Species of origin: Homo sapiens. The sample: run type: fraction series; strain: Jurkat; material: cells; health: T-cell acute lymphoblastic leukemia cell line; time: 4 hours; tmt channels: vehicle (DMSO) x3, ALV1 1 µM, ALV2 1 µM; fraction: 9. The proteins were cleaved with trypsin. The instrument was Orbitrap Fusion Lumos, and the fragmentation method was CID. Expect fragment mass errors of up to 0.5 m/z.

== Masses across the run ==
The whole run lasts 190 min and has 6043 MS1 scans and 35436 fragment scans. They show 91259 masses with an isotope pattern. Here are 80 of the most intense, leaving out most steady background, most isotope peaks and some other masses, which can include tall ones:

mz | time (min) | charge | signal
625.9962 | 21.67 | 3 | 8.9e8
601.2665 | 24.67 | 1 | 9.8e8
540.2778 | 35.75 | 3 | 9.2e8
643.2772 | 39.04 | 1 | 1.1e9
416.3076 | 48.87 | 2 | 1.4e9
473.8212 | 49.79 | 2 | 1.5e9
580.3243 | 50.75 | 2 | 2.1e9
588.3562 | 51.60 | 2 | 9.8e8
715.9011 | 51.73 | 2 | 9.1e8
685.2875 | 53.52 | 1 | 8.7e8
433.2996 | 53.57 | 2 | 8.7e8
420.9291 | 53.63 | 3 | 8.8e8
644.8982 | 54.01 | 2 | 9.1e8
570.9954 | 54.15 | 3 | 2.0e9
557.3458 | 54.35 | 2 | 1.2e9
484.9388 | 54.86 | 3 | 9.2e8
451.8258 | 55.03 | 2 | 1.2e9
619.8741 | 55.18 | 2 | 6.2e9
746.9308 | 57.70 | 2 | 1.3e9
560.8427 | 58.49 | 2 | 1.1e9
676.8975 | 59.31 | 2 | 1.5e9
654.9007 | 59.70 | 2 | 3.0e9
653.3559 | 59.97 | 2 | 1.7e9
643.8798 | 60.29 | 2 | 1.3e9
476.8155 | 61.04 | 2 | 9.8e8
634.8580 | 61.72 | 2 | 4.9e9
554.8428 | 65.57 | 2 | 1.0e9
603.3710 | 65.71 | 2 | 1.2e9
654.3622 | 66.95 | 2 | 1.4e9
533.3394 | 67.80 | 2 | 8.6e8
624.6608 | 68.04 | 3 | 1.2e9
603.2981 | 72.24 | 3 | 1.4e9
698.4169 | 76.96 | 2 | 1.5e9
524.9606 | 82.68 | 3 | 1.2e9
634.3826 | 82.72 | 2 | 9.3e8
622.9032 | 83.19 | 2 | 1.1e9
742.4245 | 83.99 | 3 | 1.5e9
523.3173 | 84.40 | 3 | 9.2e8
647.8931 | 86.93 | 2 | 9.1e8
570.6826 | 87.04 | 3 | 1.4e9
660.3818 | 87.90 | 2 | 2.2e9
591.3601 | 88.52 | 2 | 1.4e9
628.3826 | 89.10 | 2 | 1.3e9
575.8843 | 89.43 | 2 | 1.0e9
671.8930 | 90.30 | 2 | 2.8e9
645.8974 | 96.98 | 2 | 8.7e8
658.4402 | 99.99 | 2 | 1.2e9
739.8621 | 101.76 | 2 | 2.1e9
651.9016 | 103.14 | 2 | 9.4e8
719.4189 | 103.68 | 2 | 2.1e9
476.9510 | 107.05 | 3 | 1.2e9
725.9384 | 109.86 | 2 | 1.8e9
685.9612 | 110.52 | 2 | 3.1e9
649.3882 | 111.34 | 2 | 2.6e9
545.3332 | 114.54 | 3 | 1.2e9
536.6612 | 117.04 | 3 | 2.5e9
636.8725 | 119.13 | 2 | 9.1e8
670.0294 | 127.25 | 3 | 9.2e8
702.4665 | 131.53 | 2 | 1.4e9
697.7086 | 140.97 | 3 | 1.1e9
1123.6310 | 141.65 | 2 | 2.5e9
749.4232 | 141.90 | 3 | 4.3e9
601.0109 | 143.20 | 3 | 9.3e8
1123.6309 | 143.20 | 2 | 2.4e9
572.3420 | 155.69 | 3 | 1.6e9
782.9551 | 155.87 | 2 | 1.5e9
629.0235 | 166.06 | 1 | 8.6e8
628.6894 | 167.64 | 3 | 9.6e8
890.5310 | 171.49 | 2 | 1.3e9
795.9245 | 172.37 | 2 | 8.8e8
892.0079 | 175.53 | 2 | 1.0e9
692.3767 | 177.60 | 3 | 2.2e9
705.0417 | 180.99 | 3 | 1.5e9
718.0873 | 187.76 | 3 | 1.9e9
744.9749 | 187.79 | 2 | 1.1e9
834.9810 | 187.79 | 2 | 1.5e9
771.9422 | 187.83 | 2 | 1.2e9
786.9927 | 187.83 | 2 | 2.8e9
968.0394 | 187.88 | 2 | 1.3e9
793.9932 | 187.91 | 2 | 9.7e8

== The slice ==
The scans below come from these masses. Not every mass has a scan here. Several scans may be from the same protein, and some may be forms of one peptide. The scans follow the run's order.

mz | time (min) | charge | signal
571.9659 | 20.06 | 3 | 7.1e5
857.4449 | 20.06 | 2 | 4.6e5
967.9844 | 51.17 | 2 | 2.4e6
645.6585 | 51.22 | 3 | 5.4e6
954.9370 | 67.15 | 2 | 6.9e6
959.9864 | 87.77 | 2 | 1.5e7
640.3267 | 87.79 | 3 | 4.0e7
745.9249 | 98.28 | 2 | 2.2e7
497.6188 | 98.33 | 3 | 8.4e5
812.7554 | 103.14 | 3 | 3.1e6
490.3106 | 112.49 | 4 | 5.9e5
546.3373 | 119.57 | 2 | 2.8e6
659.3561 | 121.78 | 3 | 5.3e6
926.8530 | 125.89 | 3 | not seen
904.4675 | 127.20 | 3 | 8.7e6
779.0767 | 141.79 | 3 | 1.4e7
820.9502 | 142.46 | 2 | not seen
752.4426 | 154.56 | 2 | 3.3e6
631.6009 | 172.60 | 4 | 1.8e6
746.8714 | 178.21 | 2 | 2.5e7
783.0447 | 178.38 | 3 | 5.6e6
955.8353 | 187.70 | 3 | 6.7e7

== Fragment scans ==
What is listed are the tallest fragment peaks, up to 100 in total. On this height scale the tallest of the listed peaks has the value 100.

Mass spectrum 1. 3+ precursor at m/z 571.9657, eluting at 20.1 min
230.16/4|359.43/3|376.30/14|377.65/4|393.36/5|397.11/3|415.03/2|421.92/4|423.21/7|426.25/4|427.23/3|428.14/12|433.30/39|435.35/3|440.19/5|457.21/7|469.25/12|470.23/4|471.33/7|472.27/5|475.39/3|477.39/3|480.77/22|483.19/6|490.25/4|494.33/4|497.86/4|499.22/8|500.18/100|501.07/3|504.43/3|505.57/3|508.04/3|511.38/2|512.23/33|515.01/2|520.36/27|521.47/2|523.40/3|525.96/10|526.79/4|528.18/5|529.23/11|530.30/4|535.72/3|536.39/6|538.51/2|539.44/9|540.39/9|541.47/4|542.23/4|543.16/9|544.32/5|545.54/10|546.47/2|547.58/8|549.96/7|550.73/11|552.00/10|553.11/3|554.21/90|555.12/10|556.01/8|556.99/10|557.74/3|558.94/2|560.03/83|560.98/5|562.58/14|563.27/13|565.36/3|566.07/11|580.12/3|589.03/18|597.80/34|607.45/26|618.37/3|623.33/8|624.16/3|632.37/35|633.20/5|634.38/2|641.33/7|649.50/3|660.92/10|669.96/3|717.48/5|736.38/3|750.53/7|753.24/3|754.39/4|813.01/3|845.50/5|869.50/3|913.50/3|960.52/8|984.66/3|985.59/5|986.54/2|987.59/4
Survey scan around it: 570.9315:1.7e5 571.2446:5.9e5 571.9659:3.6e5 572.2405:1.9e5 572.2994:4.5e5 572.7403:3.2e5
Sequence: (tmt)-GSTNQQDFSSGK(tmt)
P(correct): 0.99
Protein: Intermembrane lipid transfer protein VPS13B (VPS13B, Q7Z7G8)
Ion assignments: 376.30 = y1 | 433.30 = y2 | 475.39 = b3 | 480.77 = b7++ | 499.22 = y7++ | 520.36 = y3 | 521.47 = y3 13C | 545.54 = b8-H2O++ | 554.21 = b8++ | 563.27 = y8++ | 566.07 = prec-H2O+++ | 589.03 = b9-H2O++ | 597.80 = b9++ | 607.45 = y4 | 632.37 = b10-H2O++ | 660.92 = b11-H2O++ | 717.48 = b5 | 754.39 = y5 | 845.50 = b6 | 869.50 = y6 | 960.52 = b7

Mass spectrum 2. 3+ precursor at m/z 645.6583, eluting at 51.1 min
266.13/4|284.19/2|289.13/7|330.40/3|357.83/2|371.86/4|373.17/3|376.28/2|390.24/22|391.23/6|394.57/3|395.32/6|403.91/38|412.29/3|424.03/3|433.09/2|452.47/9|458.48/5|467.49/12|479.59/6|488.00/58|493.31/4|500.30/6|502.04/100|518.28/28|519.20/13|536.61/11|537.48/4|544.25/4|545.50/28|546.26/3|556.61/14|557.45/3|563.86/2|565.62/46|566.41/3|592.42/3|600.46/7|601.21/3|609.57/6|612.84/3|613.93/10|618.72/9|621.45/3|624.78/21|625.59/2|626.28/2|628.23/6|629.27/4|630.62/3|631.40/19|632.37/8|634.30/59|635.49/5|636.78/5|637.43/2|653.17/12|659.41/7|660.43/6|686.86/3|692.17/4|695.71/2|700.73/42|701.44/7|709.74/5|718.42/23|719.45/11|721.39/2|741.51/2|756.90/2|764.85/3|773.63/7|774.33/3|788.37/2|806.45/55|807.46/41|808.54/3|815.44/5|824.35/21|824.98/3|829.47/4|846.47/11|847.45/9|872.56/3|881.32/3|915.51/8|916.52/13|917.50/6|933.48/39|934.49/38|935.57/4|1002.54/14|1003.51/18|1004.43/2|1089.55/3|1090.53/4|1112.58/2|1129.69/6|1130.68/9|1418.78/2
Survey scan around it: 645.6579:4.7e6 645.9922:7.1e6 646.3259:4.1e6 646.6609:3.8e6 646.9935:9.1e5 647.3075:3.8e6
Sequence: (tmt)-WENM(ox)PVSQSLQTNR
P(correct): 0.99
Protein: Vacuolar protein-sorting-associated protein 36 (VPS36, Q86VN1)
Ion assignments: 289.13 = y2 | 373.17 = y3-NH3 | 390.24 = y3 | 391.23 = y3 13C | 403.91 = b4++ | 452.47 = b5++ | 467.49 = y8++ | 500.30 = y4-H2O | 502.04 = b6++ | 518.28 = y4 | 519.20 = y4 13C | 545.50 = b7++ | 565.62 = y10++ | 631.40 = y5 | 632.37 = y5 13C | 653.17 = b9++ | 659.41 = b3 | 718.42 = y6 | 719.45 = y6 13C | 788.37 = b4-H2O | 806.45 = b4 | 824.35 = b12++ | 829.47 = y7-NH3 | 846.47 = y7 | 915.51 = y8-H2O | 916.52 = y8-NH3 | 917.50 = y8-NH3 13C | 933.48 = y8 | 1002.54 = b6 | 1089.55 = b7 | 1129.69 = y10

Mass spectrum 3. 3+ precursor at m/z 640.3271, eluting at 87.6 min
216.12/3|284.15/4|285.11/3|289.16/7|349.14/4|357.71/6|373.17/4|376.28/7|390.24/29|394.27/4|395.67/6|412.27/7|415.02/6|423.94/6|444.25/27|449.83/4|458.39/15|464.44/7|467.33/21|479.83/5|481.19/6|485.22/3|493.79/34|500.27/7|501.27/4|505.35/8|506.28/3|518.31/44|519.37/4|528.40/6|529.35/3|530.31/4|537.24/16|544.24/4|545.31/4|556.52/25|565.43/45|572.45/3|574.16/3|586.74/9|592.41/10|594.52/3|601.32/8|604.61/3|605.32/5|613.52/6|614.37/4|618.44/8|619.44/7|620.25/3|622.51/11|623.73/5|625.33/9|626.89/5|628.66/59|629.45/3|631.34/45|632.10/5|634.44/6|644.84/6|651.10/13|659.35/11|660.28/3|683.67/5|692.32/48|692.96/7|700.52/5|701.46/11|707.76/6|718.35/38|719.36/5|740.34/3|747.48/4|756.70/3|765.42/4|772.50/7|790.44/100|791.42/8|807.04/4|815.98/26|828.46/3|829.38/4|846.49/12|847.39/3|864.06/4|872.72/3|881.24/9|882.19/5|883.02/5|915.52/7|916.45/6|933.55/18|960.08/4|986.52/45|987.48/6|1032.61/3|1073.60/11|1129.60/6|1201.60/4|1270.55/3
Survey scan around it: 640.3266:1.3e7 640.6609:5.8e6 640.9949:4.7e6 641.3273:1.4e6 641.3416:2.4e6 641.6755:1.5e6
Relative to scan 2, the neutral mass is about 15.99 Da lighter. Recurring here: that scan's y3, y4, y6, y7, y8, y8++, y10 and y10++. Moved by the same mass, divided by the ion's charge: that scan's b4 to 790.44, b5++ to 444.25, b6 to 986.52, b6++ to 493.79, b7 to 1073.60.
Sequence: (tmt)-WENMPVSQSLQTNR
P(correct): 0.99
Protein: Vacuolar protein-sorting-associated protein 36 (VPS36, Q86VN1)
Ion assignments: 289.16 = y2 | 373.17 = y3-NH3 | 390.24 = y3 | 423.94 = y7++ | 444.25 = b5++ | 458.39 = y8-H2O++ | 467.33 = y8++ | 493.79 = b6++ | 500.27 = y4-H2O | 518.31 = y4 | 519.37 = y4 13C | 537.24 = b7++ | 545.31 = b2 | 556.52 = y10-H2O++ | 565.43 = y10++ | 592.41 = b8-H2O++ | 601.32 = b8++ | 631.34 = y5 or a3 | 644.84 = b9++ | 659.35 = b3 | 660.28 = b3 13C | 692.32 = b10-H2O++ | 701.46 = b10++ or y6-NH3 | 718.35 = y6 | 719.36 = y6 13C | 765.42 = b11++ | 790.44 = b4 | 791.42 = b4 13C | 815.98 = b12++ | 846.49 = y7 | 847.39 = y7 13C | 933.55 = y8 | 986.52 = b6 | 987.48 = b6 13C | 1032.61 = y9 | 1073.60 = b7 | 1129.60 = y10 | 1201.60 = b8

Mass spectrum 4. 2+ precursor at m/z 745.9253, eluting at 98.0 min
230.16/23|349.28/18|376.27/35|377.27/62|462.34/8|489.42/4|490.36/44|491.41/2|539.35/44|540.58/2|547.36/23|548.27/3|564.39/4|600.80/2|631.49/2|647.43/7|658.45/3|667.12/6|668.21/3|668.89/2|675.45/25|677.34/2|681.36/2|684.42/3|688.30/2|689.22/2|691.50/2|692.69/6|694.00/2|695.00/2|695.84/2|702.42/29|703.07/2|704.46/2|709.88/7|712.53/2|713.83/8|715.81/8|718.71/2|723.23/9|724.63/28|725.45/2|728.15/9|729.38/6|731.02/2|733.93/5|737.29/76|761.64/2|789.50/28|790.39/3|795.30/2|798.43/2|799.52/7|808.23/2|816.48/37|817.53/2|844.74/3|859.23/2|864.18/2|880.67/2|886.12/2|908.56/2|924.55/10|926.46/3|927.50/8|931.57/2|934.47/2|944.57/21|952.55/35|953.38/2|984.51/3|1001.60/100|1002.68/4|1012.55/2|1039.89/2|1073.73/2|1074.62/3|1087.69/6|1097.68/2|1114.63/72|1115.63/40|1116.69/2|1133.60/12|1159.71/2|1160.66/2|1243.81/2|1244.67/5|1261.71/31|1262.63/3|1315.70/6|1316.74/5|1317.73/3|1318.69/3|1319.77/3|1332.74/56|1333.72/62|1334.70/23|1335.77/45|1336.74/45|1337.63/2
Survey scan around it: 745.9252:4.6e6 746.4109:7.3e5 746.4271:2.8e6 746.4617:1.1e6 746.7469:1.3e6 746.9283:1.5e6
Sequence: (tmt)-FLGQNYYK(tmt)
P(correct): 0.99
Protein: AMP deaminase 3 (AMPD3, Q01432)
Ion assignments: 349.28 = a1 | 376.27 = y1 | 377.27 = b1 | 462.34 = a2 | 490.36 = b2 | 491.41 = b2 13C | 539.35 = y2 | 547.36 = b3 | 548.27 = b3 13C | 647.43 = a4 | 658.45 = b4-NH3 | 675.45 = b4 | 684.42 = y3-H2O | 702.42 = y3 | 737.29 = prec-H2O++ | 789.50 = b5 | 790.39 = b5 13C | 799.52 = y4-NH3 | 816.48 = y4 | 817.53 = y4 13C | 924.55 = a6 | 927.50 = y5-NH3 | 944.57 = y5 | 952.55 = b6 | 953.38 = b6 13C | 984.51 = y6-NH3 | 1001.60 = y6 | 1002.68 = y6 13C | 1114.63 = y7

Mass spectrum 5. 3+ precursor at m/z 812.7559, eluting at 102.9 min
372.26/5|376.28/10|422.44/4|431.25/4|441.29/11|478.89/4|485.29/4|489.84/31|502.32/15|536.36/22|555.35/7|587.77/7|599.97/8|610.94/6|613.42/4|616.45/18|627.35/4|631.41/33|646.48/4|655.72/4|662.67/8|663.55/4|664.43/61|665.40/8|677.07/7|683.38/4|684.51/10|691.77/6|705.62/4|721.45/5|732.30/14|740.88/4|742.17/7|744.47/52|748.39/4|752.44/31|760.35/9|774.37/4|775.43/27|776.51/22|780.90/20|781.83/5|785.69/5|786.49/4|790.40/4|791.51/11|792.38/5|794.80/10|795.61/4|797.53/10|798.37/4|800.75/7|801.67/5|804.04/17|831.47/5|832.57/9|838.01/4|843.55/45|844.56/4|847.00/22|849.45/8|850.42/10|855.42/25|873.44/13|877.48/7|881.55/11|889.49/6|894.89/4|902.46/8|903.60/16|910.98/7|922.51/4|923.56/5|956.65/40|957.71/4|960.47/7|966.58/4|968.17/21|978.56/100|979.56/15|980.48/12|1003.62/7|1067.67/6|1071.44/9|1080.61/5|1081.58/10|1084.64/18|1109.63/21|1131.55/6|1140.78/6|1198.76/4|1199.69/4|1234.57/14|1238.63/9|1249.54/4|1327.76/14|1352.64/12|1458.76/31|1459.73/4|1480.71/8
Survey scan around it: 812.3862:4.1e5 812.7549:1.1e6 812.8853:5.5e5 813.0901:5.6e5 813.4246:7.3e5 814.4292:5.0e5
Sequence: (tmt)-GITDQVIQNEMPHIEAQQR
P(correct): 0.99
Protein: DNA-directed RNA polymerase III subunit RPC6 (POLR3F, Q9H1D9)
Ion assignments: 431.25 = y3 | 441.29 = y7++ | 485.29 = y4-NH3 | 489.84 = y8++ | 502.32 = y4 | 555.35 = y9++ | 599.97 = b9++ | 613.42 = y5-H2O | 616.45 = b4 | 631.41 = y5 | 664.43 = b10++ | 677.07 = y11++ | 740.88 = y12++ | 744.47 = y6 or b5 | 797.53 = y13++ | 843.55 = b6 | 844.56 = b6 13C | 847.00 = y14++ or b13++ | 881.55 = y7 | 903.60 = b14++ | 910.98 = y15++ | 956.65 = b7 | 957.71 = b7 13C | 968.17 = b15++ | 978.56 = y8 | 979.56 = y8 13C | 1003.62 = b16++ | 1084.64 = b8 | 1109.63 = y9 | 1198.76 = b9 | 1238.63 = y10 | 1327.76 = b10 | 1352.64 = y11 | 1458.76 = b11 | 1459.73 = b11 13C | 1480.71 = y12

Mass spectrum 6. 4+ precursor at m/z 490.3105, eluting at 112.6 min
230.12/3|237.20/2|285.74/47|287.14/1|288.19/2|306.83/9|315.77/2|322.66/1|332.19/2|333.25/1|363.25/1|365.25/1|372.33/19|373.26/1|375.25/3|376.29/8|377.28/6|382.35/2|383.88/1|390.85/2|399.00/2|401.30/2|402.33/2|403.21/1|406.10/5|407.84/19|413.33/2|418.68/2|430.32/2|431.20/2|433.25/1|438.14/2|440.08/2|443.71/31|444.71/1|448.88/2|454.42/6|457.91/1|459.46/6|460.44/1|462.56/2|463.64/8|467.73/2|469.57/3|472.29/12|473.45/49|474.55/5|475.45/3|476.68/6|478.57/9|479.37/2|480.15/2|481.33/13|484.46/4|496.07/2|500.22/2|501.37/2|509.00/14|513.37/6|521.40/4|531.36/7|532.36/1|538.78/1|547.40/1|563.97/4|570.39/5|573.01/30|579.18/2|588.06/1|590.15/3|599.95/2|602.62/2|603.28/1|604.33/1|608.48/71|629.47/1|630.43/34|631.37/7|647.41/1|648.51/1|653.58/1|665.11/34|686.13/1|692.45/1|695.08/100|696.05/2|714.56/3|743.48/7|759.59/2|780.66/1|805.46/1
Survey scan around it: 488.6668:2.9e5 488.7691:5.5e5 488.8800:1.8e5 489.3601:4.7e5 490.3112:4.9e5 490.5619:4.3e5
Sequence: (tmt)-TVTVLAQVHPIPPK(tmt)
P(correct): 0.99
Protein: ATPase family AAA domain-containing protein 5 (ATAD5, Q96QE3)
Ion assignments: 237.20 = y2++ | 285.74 = y3++ | 372.33 = b5++ | 376.29 = y1 | 407.84 = b6++ | 443.71 = y10+++ | 472.29 = b7++ | 473.45 = y2 | 474.55 = y2 13C | 509.00 = y7++ | 513.37 = b3-H2O | 521.40 = b8++ | 531.36 = b3 | 532.36 = b3 13C | 570.39 = y3 | 573.01 = y8++ | 608.48 = y9++ | 630.43 = b4 | 631.37 = b4 13C | 665.11 = y10++ | 695.08 = b11++ | 714.56 = y11++

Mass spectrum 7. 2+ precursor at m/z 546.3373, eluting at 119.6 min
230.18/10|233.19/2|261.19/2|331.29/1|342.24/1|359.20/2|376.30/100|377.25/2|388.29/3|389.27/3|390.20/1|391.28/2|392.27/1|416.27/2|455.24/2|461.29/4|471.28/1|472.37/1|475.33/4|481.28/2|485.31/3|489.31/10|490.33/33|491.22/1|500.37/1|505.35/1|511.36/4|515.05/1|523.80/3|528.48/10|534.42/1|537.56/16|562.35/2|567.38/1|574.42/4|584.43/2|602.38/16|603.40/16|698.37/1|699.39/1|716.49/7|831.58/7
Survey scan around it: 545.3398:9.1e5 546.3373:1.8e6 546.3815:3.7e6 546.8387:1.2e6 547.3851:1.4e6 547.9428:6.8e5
Sequence: LFDLLNK(tmt)
P(correct): 0.99
Protein: Kinesin-like protein KIF2C (KIF2C, Q99661)
Ion assignments: 376.30 = y1 | 377.25 = y1 13C | 461.29 = a4 | 489.31 = b4 | 490.33 = y2 | 491.22 = y2 13C | 537.56 = prec-H2O++ | 574.42 = a5 | 602.38 = b5 | 603.40 = y3 | 831.58 = y5

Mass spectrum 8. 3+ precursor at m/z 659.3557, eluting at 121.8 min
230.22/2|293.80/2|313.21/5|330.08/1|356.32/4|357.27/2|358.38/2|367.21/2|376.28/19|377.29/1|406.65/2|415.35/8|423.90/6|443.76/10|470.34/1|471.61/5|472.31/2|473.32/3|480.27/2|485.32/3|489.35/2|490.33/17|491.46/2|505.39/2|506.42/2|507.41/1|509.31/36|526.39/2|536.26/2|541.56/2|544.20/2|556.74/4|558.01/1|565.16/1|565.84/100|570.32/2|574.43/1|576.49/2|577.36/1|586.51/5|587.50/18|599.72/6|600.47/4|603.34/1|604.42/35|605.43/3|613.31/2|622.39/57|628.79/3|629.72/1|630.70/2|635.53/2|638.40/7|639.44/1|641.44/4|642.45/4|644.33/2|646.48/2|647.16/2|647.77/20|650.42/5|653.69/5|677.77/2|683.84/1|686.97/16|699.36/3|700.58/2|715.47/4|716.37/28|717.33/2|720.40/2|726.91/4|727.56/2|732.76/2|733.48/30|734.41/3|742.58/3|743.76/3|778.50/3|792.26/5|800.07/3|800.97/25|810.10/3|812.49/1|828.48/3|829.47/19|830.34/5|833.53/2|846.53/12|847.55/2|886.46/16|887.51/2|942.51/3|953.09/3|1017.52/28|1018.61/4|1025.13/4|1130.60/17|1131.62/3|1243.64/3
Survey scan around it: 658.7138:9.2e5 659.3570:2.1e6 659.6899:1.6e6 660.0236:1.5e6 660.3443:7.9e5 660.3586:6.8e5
Sequence: (tmt)-NNEEIGMLLENNK(tmt)
P(correct): 0.99
Protein: ATPase family AAA domain-containing protein 5 (ATAD5, Q96QE3)
Ion assignments: 376.28 = y1 | 377.29 = y1 13C | 443.76 = b6++ | 473.32 = y2-NH3 | 480.27 = y6++ | 490.33 = y2 | 491.46 = y2 13C | 509.31 = b7++ | 565.84 = b8++ | 587.50 = b3 or y3-NH3 | 604.42 = y3 | 605.43 = y3 13C | 622.39 = b9++ | 699.36 = b4-NH3 | 715.47 = y4-H2O | 716.37 = b4 | 717.33 = b4 13C | 733.48 = y4 | 734.41 = y4 13C | 800.97 = b12++ | 828.48 = y5-H2O | 829.47 = b5 | 830.34 = b5 13C | 846.53 = y5 | 847.55 = y5 13C | 886.46 = b6 | 887.51 = b6 13C | 1017.52 = b7 | 1018.61 = b7 13C | 1130.60 = b8 | 1131.62 = b8 13C | 1243.64 = b9

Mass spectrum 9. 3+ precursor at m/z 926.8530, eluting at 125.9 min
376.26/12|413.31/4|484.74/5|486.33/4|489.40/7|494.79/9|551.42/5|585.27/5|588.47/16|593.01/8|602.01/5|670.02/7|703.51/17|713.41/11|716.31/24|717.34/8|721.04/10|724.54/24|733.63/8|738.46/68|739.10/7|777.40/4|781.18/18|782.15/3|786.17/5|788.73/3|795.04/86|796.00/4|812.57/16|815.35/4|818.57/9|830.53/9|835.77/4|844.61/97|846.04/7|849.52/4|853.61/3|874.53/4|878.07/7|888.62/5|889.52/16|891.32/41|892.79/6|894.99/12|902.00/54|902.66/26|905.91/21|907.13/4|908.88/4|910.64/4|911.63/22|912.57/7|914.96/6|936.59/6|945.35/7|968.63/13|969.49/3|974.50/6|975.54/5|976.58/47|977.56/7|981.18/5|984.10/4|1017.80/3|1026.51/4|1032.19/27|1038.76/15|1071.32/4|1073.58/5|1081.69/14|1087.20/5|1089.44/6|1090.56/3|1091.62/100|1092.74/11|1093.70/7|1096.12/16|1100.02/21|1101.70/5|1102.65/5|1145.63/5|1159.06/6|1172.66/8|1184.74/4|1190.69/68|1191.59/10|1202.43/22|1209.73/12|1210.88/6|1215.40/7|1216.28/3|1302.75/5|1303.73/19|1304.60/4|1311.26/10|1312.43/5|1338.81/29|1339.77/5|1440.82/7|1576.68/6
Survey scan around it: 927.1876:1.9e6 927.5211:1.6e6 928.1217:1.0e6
Sequence: (tmt)-QQVQVVGLQEHLVN(deam)SADDVIK(tmt)
P(correct): 0.99
Protein: Kinesin-like protein KIF2C (KIF2C, Q99661)
Ion assignments: 376.26 = y1 | 486.33 = b2 | 489.40 = y2 | 588.47 = y3 | 670.02 = b10++ | 703.51 = y4 | 713.41 = b4 | 721.04 = y11++ | 738.46 = b11++ | 795.04 = b12++ | 812.57 = b5 | 818.57 = y5 | 844.61 = b13++ | 849.52 = y13++ | 889.52 = y6 | 902.00 = b14++ | 905.91 = y14++ | 911.63 = b6 | 912.57 = b6 13C | 968.63 = b7 | 969.49 = b7 13C | 976.58 = y7 | 977.56 = y7 13C | 981.18 = b16++ | 984.10 = y16++ | 1038.76 = b17++ | 1073.58 = y8-H2O | 1081.69 = b8 | 1091.62 = y8 | 1092.74 = y8 13C | 1096.12 = b18++ | 1145.63 = b19++ | 1172.66 = y9-H2O | 1190.69 = y9 | 1191.59 = y9 13C | 1202.43 = b20++ or y20-H2O++ | 1209.73 = b9 | 1210.88 = b9 13C | 1303.73 = y10 | 1304.60 = y10 13C | 1338.81 = b10 | 1339.77 = b10 13C | 1440.82 = y11

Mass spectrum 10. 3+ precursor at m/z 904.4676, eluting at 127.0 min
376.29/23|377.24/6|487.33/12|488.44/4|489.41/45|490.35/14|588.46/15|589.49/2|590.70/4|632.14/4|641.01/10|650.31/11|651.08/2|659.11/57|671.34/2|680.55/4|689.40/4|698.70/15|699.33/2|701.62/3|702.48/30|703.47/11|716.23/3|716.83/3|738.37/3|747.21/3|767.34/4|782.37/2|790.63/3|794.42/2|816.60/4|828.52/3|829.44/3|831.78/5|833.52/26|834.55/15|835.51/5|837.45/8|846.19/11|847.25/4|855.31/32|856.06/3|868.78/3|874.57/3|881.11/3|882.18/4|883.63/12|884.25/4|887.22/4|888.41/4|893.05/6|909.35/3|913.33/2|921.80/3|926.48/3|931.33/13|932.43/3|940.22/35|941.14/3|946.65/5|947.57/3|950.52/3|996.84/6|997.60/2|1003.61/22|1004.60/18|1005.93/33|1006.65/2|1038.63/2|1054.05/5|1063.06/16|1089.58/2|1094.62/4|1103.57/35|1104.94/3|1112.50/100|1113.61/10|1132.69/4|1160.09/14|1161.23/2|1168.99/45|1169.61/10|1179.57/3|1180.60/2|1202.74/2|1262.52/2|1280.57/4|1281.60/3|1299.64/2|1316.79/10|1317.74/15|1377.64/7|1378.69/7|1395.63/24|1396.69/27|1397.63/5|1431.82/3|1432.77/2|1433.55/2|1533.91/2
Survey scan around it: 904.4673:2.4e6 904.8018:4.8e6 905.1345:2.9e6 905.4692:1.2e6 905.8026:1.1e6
Sequence: EK(tmt)PSYDTETDPSEGLMNVLK(tmt)
P(correct): 0.99
Protein: Calcyclin-binding protein (CACYBP, Q9HB71)
Ion assignments: 376.29 = y1 | 377.24 = y1 13C | 487.33 = b2 | 488.44 = b2 13C | 489.41 = y2 | 490.35 = y2 13C | 588.46 = y3 | 589.49 = y3 13C | 641.01 = b9++ | 659.11 = y10++ | 671.34 = b4 | 698.70 = b10++ | 702.48 = y4 | 703.47 = y4 13C | 833.52 = y5 | 855.31 = b13++ | 883.63 = b14++ | 940.22 = b15++ | 946.65 = y6 | 947.57 = y6 13C | 1003.61 = y7 | 1005.93 = b16++ | 1112.50 = b18++ | 1132.69 = y8 | 1168.99 = b19++ | 1179.57 = b8 | 1180.60 = b8 13C | 1280.57 = b9 | 1281.60 = b9 13C | 1316.79 = y10 | 1377.64 = b10-H2O | 1378.69 = b10-H2O 13C | 1395.63 = b10 | 1431.82 = y11 | 1432.77 = y11 13C

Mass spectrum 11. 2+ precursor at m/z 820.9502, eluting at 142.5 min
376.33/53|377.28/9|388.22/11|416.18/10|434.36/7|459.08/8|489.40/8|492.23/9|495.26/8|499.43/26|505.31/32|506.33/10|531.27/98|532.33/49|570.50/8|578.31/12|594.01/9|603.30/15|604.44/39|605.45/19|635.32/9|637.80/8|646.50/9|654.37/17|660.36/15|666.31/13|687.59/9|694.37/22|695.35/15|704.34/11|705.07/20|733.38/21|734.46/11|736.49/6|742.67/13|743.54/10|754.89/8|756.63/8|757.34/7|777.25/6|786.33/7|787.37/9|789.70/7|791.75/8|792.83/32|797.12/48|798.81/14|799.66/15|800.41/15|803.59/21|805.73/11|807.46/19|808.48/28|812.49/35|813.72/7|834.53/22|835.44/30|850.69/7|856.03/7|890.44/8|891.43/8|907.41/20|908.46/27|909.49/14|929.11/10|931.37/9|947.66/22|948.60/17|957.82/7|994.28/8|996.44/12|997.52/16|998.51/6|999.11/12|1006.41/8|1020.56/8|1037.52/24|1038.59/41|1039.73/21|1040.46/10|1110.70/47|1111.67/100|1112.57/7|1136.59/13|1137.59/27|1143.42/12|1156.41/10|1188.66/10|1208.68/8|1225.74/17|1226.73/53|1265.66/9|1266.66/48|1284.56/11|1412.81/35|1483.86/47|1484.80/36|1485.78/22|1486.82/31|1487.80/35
Sequence: (tmt)-WDYLTQ(deam)VEK(tmt)
P(correct): 0.99
Protein: Calcyclin-binding protein (CACYBP, Q9HB71)
Ion assignments: 376.33 = y1 | 377.28 = y1 13C | 388.22 = a1 | 416.18 = b1 | 505.31 = y2 | 506.33 = y2 13C | 531.27 = b2 | 604.44 = y3 | 605.45 = y3 13C | 666.31 = a3 | 694.37 = b3 | 733.38 = y4 | 734.46 = y4 13C | 807.46 = b4 | 834.53 = y5 | 890.44 = b5-H2O | 908.46 = b5 | 909.49 = b5 13C | 947.66 = y6 | 948.60 = y6 13C | 1020.56 = b6-NH3 | 1037.52 = b6 | 1110.70 = y7 | 1136.59 = b7 | 1208.68 = y8-NH3 | 1225.74 = y8 | 1265.66 = b8

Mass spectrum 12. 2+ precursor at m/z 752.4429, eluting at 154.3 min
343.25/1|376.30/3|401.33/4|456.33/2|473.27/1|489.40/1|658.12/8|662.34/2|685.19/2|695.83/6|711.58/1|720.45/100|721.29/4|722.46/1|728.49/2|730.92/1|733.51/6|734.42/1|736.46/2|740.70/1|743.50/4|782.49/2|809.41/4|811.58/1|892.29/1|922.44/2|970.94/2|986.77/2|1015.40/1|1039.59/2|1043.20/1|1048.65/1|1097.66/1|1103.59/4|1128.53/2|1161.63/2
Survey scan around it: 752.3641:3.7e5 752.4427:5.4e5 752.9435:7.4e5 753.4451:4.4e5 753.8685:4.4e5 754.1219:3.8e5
Sequence: (tmt)-LLSM(ox)GQLDLLR
P(correct): 0.75
Other candidates: (tmt)-IGNSGVEEIK(tmt), probability 0.05
The evidence is split between these peptides.
Protein: DNA-directed RNA polymerase III subunit RPC6 (POLR3F, Q9H1D9), if the peptide is right
Ion assignments for the first candidate: 401.33 = y3 | 662.34 = a4 | 743.50 = prec-H2O++ | 1103.59 = b8

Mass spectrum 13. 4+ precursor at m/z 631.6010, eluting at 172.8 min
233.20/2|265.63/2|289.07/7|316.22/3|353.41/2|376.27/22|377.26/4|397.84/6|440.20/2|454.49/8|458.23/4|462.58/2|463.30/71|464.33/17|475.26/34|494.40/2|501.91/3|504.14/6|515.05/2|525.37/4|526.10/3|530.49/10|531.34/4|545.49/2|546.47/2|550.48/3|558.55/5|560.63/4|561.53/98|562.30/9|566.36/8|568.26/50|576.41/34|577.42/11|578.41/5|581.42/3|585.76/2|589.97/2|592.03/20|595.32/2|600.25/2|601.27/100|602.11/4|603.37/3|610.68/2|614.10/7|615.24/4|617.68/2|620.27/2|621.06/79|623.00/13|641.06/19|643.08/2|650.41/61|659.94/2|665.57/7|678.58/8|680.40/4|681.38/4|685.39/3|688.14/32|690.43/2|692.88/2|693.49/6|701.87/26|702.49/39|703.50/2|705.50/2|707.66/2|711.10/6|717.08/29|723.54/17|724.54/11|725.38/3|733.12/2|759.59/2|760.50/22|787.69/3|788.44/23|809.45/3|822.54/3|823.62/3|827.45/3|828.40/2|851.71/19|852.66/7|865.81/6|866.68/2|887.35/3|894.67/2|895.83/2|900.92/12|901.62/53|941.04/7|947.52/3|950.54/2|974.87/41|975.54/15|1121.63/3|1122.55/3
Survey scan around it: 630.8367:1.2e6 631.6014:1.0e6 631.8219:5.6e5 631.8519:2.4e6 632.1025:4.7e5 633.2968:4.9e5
Sequence: (tmt)-TYHYLVDPHFAQVFLSK(tmt)
P(correct): 0.99
Protein: Intermembrane lipid transfer protein VPS13B (VPS13B, Q7Z7G8)
Ion assignments: 376.27 = y1 | 377.26 = y1 13C | 463.30 = y2 | 464.33 = y2 13C | 494.40 = b2 | 561.53 = b7++ | 568.26 = b12+++ | 576.41 = y3 | 577.42 = y3 13C | 603.37 = a3 | 650.41 = b14+++ | 678.58 = b9++ | 688.14 = b15+++ | 701.87 = y10++ | 705.50 = y4-H2O | 717.08 = b16+++ | 723.54 = y4 | 759.59 = y11++ | 822.54 = y5 | 851.71 = b12++ | 900.92 = b13++ | 974.87 = b14++ | 1121.63 = b7 | 1122.55 = b7 13C

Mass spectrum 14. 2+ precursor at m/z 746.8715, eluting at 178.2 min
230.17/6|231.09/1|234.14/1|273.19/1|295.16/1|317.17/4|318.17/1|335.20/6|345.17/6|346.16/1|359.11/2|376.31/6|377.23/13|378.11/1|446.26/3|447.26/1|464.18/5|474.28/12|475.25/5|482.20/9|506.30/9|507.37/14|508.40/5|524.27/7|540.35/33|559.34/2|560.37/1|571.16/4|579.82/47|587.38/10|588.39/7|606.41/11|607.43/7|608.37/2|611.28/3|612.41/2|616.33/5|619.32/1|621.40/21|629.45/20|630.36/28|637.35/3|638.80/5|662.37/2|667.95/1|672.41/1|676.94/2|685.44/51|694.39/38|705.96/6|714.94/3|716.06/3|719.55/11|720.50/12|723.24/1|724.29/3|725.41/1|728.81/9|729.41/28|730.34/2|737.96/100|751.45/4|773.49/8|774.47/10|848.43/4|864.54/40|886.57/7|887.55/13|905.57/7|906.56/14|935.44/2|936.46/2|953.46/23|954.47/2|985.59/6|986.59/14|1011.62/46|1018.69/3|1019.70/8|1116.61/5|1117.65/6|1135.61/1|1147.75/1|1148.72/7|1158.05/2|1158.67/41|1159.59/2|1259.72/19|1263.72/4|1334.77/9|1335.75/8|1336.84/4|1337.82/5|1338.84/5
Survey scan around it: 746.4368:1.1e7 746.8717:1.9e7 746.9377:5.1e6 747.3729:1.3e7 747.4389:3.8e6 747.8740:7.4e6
Sequence: (tmt)-FYPNLFM(ox)TQS
P(correct): 0.99
Protein: Vacuolar protein-sorting-associated protein 36 (VPS36, Q86VN1)
Ion assignments: 234.14 = y2 | 317.17 = y3-H2O | 335.20 = y3 | 377.23 = b1 | 378.11 = b1 13C | 464.18 = y4-H2O | 482.20 = y4 | 540.35 = b2 | 611.28 = y5-H2O | 629.45 = y5 | 637.35 = b3 | 724.29 = y6-H2O | 737.96 = prec-H2O++ | 751.45 = b4 | 864.54 = b5 | 953.46 = y8 | 954.47 = y8 13C | 1011.62 = b6 | 1116.61 = y9 | 1158.67 = b7 | 1159.59 = b7 13C | 1259.72 = b8

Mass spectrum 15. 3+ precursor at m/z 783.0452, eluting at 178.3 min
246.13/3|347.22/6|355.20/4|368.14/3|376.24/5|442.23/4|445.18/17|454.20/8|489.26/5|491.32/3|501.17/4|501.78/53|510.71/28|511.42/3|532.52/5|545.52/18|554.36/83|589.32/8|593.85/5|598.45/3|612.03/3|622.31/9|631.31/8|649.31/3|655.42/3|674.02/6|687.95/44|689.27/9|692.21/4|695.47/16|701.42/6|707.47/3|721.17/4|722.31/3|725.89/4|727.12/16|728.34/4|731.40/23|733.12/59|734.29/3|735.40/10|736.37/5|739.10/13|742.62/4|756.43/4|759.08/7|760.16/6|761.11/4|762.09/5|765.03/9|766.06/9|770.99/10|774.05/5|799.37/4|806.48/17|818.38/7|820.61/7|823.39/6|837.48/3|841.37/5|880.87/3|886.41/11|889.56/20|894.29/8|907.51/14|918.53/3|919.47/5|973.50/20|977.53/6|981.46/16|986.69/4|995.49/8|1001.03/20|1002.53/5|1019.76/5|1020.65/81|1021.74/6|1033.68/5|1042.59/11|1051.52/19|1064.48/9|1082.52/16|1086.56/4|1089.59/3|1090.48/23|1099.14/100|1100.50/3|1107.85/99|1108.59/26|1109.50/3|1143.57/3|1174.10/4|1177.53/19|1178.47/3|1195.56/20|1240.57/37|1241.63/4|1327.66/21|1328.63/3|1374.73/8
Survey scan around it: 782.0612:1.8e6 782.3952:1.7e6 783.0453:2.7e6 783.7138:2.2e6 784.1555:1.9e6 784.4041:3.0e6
Sequence: (tmt)-TC(cam)MIATISPGISSC(cam)EYTLN
P(correct): 0.99
Protein: Kinesin-like protein KIF2C (KIF2C, Q99661)
Ion assignments: 347.22 = y3 | 491.32 = b2 | 554.36 = b8++ | 687.95 = b11++ | 731.40 = b12++ | 735.40 = b4 | 736.37 = b4 13C | 799.37 = y6 | 806.48 = b5 | 886.41 = y7 | 889.56 = b6-H2O | 907.51 = b6 | 973.50 = y8 | 1001.03 = b16++ | 1020.65 = b7 | 1021.74 = b7 13C | 1042.59 = b17-H2O++ | 1051.52 = b17++ | 1086.56 = y9 | 1099.14 = b18-H2O++ | 1107.85 = b18++ or b8 | 1143.57 = y10 | 1240.57 = y11 | 1241.63 = y11 13C | 1327.66 = y12 | 1328.63 = y12 13C | 1374.73 = b11

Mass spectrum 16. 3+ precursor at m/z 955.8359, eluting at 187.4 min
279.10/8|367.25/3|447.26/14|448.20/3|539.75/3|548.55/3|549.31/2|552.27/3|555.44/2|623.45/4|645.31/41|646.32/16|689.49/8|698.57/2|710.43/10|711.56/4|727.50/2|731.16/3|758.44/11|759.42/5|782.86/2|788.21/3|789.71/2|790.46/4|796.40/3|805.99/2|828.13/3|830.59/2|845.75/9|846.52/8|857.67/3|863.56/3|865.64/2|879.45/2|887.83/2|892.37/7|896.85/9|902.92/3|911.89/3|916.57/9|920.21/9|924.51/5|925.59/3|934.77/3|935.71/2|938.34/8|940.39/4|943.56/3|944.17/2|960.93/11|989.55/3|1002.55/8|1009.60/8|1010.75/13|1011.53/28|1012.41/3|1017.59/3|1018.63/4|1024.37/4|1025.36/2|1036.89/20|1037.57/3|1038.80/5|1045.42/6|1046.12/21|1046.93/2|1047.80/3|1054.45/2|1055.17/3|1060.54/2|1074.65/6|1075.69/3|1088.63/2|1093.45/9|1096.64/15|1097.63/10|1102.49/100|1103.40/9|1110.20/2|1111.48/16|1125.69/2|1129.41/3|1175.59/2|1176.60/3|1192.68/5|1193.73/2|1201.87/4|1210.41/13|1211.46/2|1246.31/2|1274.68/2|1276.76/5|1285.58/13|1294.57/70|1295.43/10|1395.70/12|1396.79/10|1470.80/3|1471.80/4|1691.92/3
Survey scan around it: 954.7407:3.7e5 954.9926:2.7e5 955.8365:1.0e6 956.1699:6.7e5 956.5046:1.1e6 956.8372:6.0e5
Sequence: (tmt)-GPPAASPAMSPTTPVVTGATSLPTPAPY
P(correct): 0.99
Protein: AMP deaminase 3 (AMPD3, Q01432)
Ion assignments: 279.10 = y2 | 447.26 = y4 | 448.20 = y4 13C | 552.27 = b4 | 623.45 = b5 | 645.31 = y6 | 646.32 = y6 13C | 710.43 = b6 | 711.56 = b6 13C | 758.44 = y7 | 759.42 = y7 13C | 796.40 = b15++ | 845.75 = b16++ | 896.85 = b17++ | 920.21 = y19-H2O++ | 960.93 = b19++ | 1009.60 = b9 | 1011.53 = b20++ | 1017.59 = y10 | 1074.65 = y11 | 1075.69 = y11 13C | 1096.64 = b10 | 1097.63 = b10 13C | 1102.49 = b22-H2O++ | 1111.48 = b22++ | 1210.41 = b24++ | 1274.68 = y13 | 1276.76 = b12-H2O | 1294.57 = b26++ or b12 | 1395.70 = b13 | 1396.79 = b13 13C | 1470.80 = y15

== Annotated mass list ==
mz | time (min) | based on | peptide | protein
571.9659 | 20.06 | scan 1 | (tmt)-GSTNQQDFSSGK(tmt) | VPS13B
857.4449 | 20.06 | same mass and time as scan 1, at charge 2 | (tmt)-GSTNQQDFSSGK(tmt) | VPS13B
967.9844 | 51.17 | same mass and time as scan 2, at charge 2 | (tmt)-WENM(ox)PVSQSLQTNR | VPS36
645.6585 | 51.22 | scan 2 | (tmt)-WENM(ox)PVSQSLQTNR | VPS36
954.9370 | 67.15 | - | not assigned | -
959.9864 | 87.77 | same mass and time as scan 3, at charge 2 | (tmt)-WENMPVSQSLQTNR | VPS36
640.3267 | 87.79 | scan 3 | (tmt)-WENMPVSQSLQTNR | VPS36
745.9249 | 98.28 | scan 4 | (tmt)-FLGQNYYK(tmt) | AMPD3
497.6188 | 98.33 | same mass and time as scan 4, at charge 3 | (tmt)-FLGQNYYK(tmt) | AMPD3
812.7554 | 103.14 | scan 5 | (tmt)-GITDQVIQNEMPHIEAQQR | POLR3F
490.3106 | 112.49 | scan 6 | (tmt)-TVTVLAQVHPIPPK(tmt) | ATAD5
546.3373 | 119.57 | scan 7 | LFDLLNK(tmt) | KIF2C
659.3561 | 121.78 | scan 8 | (tmt)-NNEEIGMLLENNK(tmt) | ATAD5
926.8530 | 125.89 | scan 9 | (tmt)-QQVQVVGLQEHLVN(deam)SADDVIK(tmt) | KIF2C
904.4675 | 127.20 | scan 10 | EK(tmt)PSYDTETDPSEGLMNVLK(tmt) | CACYBP
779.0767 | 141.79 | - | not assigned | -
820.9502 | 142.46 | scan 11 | (tmt)-WDYLTQ(deam)VEK(tmt) | CACYBP
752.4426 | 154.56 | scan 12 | (tmt)-LLSM(ox)GQLDLLR (uncertain) | POLR3F, if the peptide is right
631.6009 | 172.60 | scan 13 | (tmt)-TYHYLVDPHFAQVFLSK(tmt) | VPS13B
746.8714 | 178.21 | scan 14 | (tmt)-FYPNLFM(ox)TQS | VPS36
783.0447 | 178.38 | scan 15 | (tmt)-TC(cam)MIATISPGISSC(cam)EYTLN | KIF2C
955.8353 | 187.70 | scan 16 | (tmt)-GPPAASPAMSPTTPVVTGATSLPTPAPY | AMPD3

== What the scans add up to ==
- Scans 1 and 13: 2 peptides of Intermembrane lipid transfer protein VPS13B (VPS13B, Q7Z7G8). These scans cover residues 551-562 and 3992-4008 of its 4022 residues.
- Scans 2, 3 and 14: 2 peptides of Vacuolar protein-sorting-associated protein 36 (VPS36, Q86VN1). These scans cover residues 131-144 and 377-386 of its 386 residues.
- Scans 4 and 16: 2 peptides of AMP deaminase 3 (AMPD3, Q01432). These scans cover residues 98-125 and 714-721 of its 767 residues.
- Scans 6 and 8: 2 peptides of ATPase family AAA domain-containing protein 5 (ATAD5, Q96QE3). These scans cover residues 321-334 and 1249-1261 of its 1844 residues.
- Scans 7, 9 and 15: 3 peptides of Kinesin-like protein KIF2C (KIF2C, Q99661). These scans cover residues 409-415, 427-447 and 559-577 of its 725 residues.
- Scans 10 and 11: 2 peptides of Calcyclin-binding protein (CACYBP, Q9HB71). These scans cover residues 163-171 and 177-196 of its 228 residues.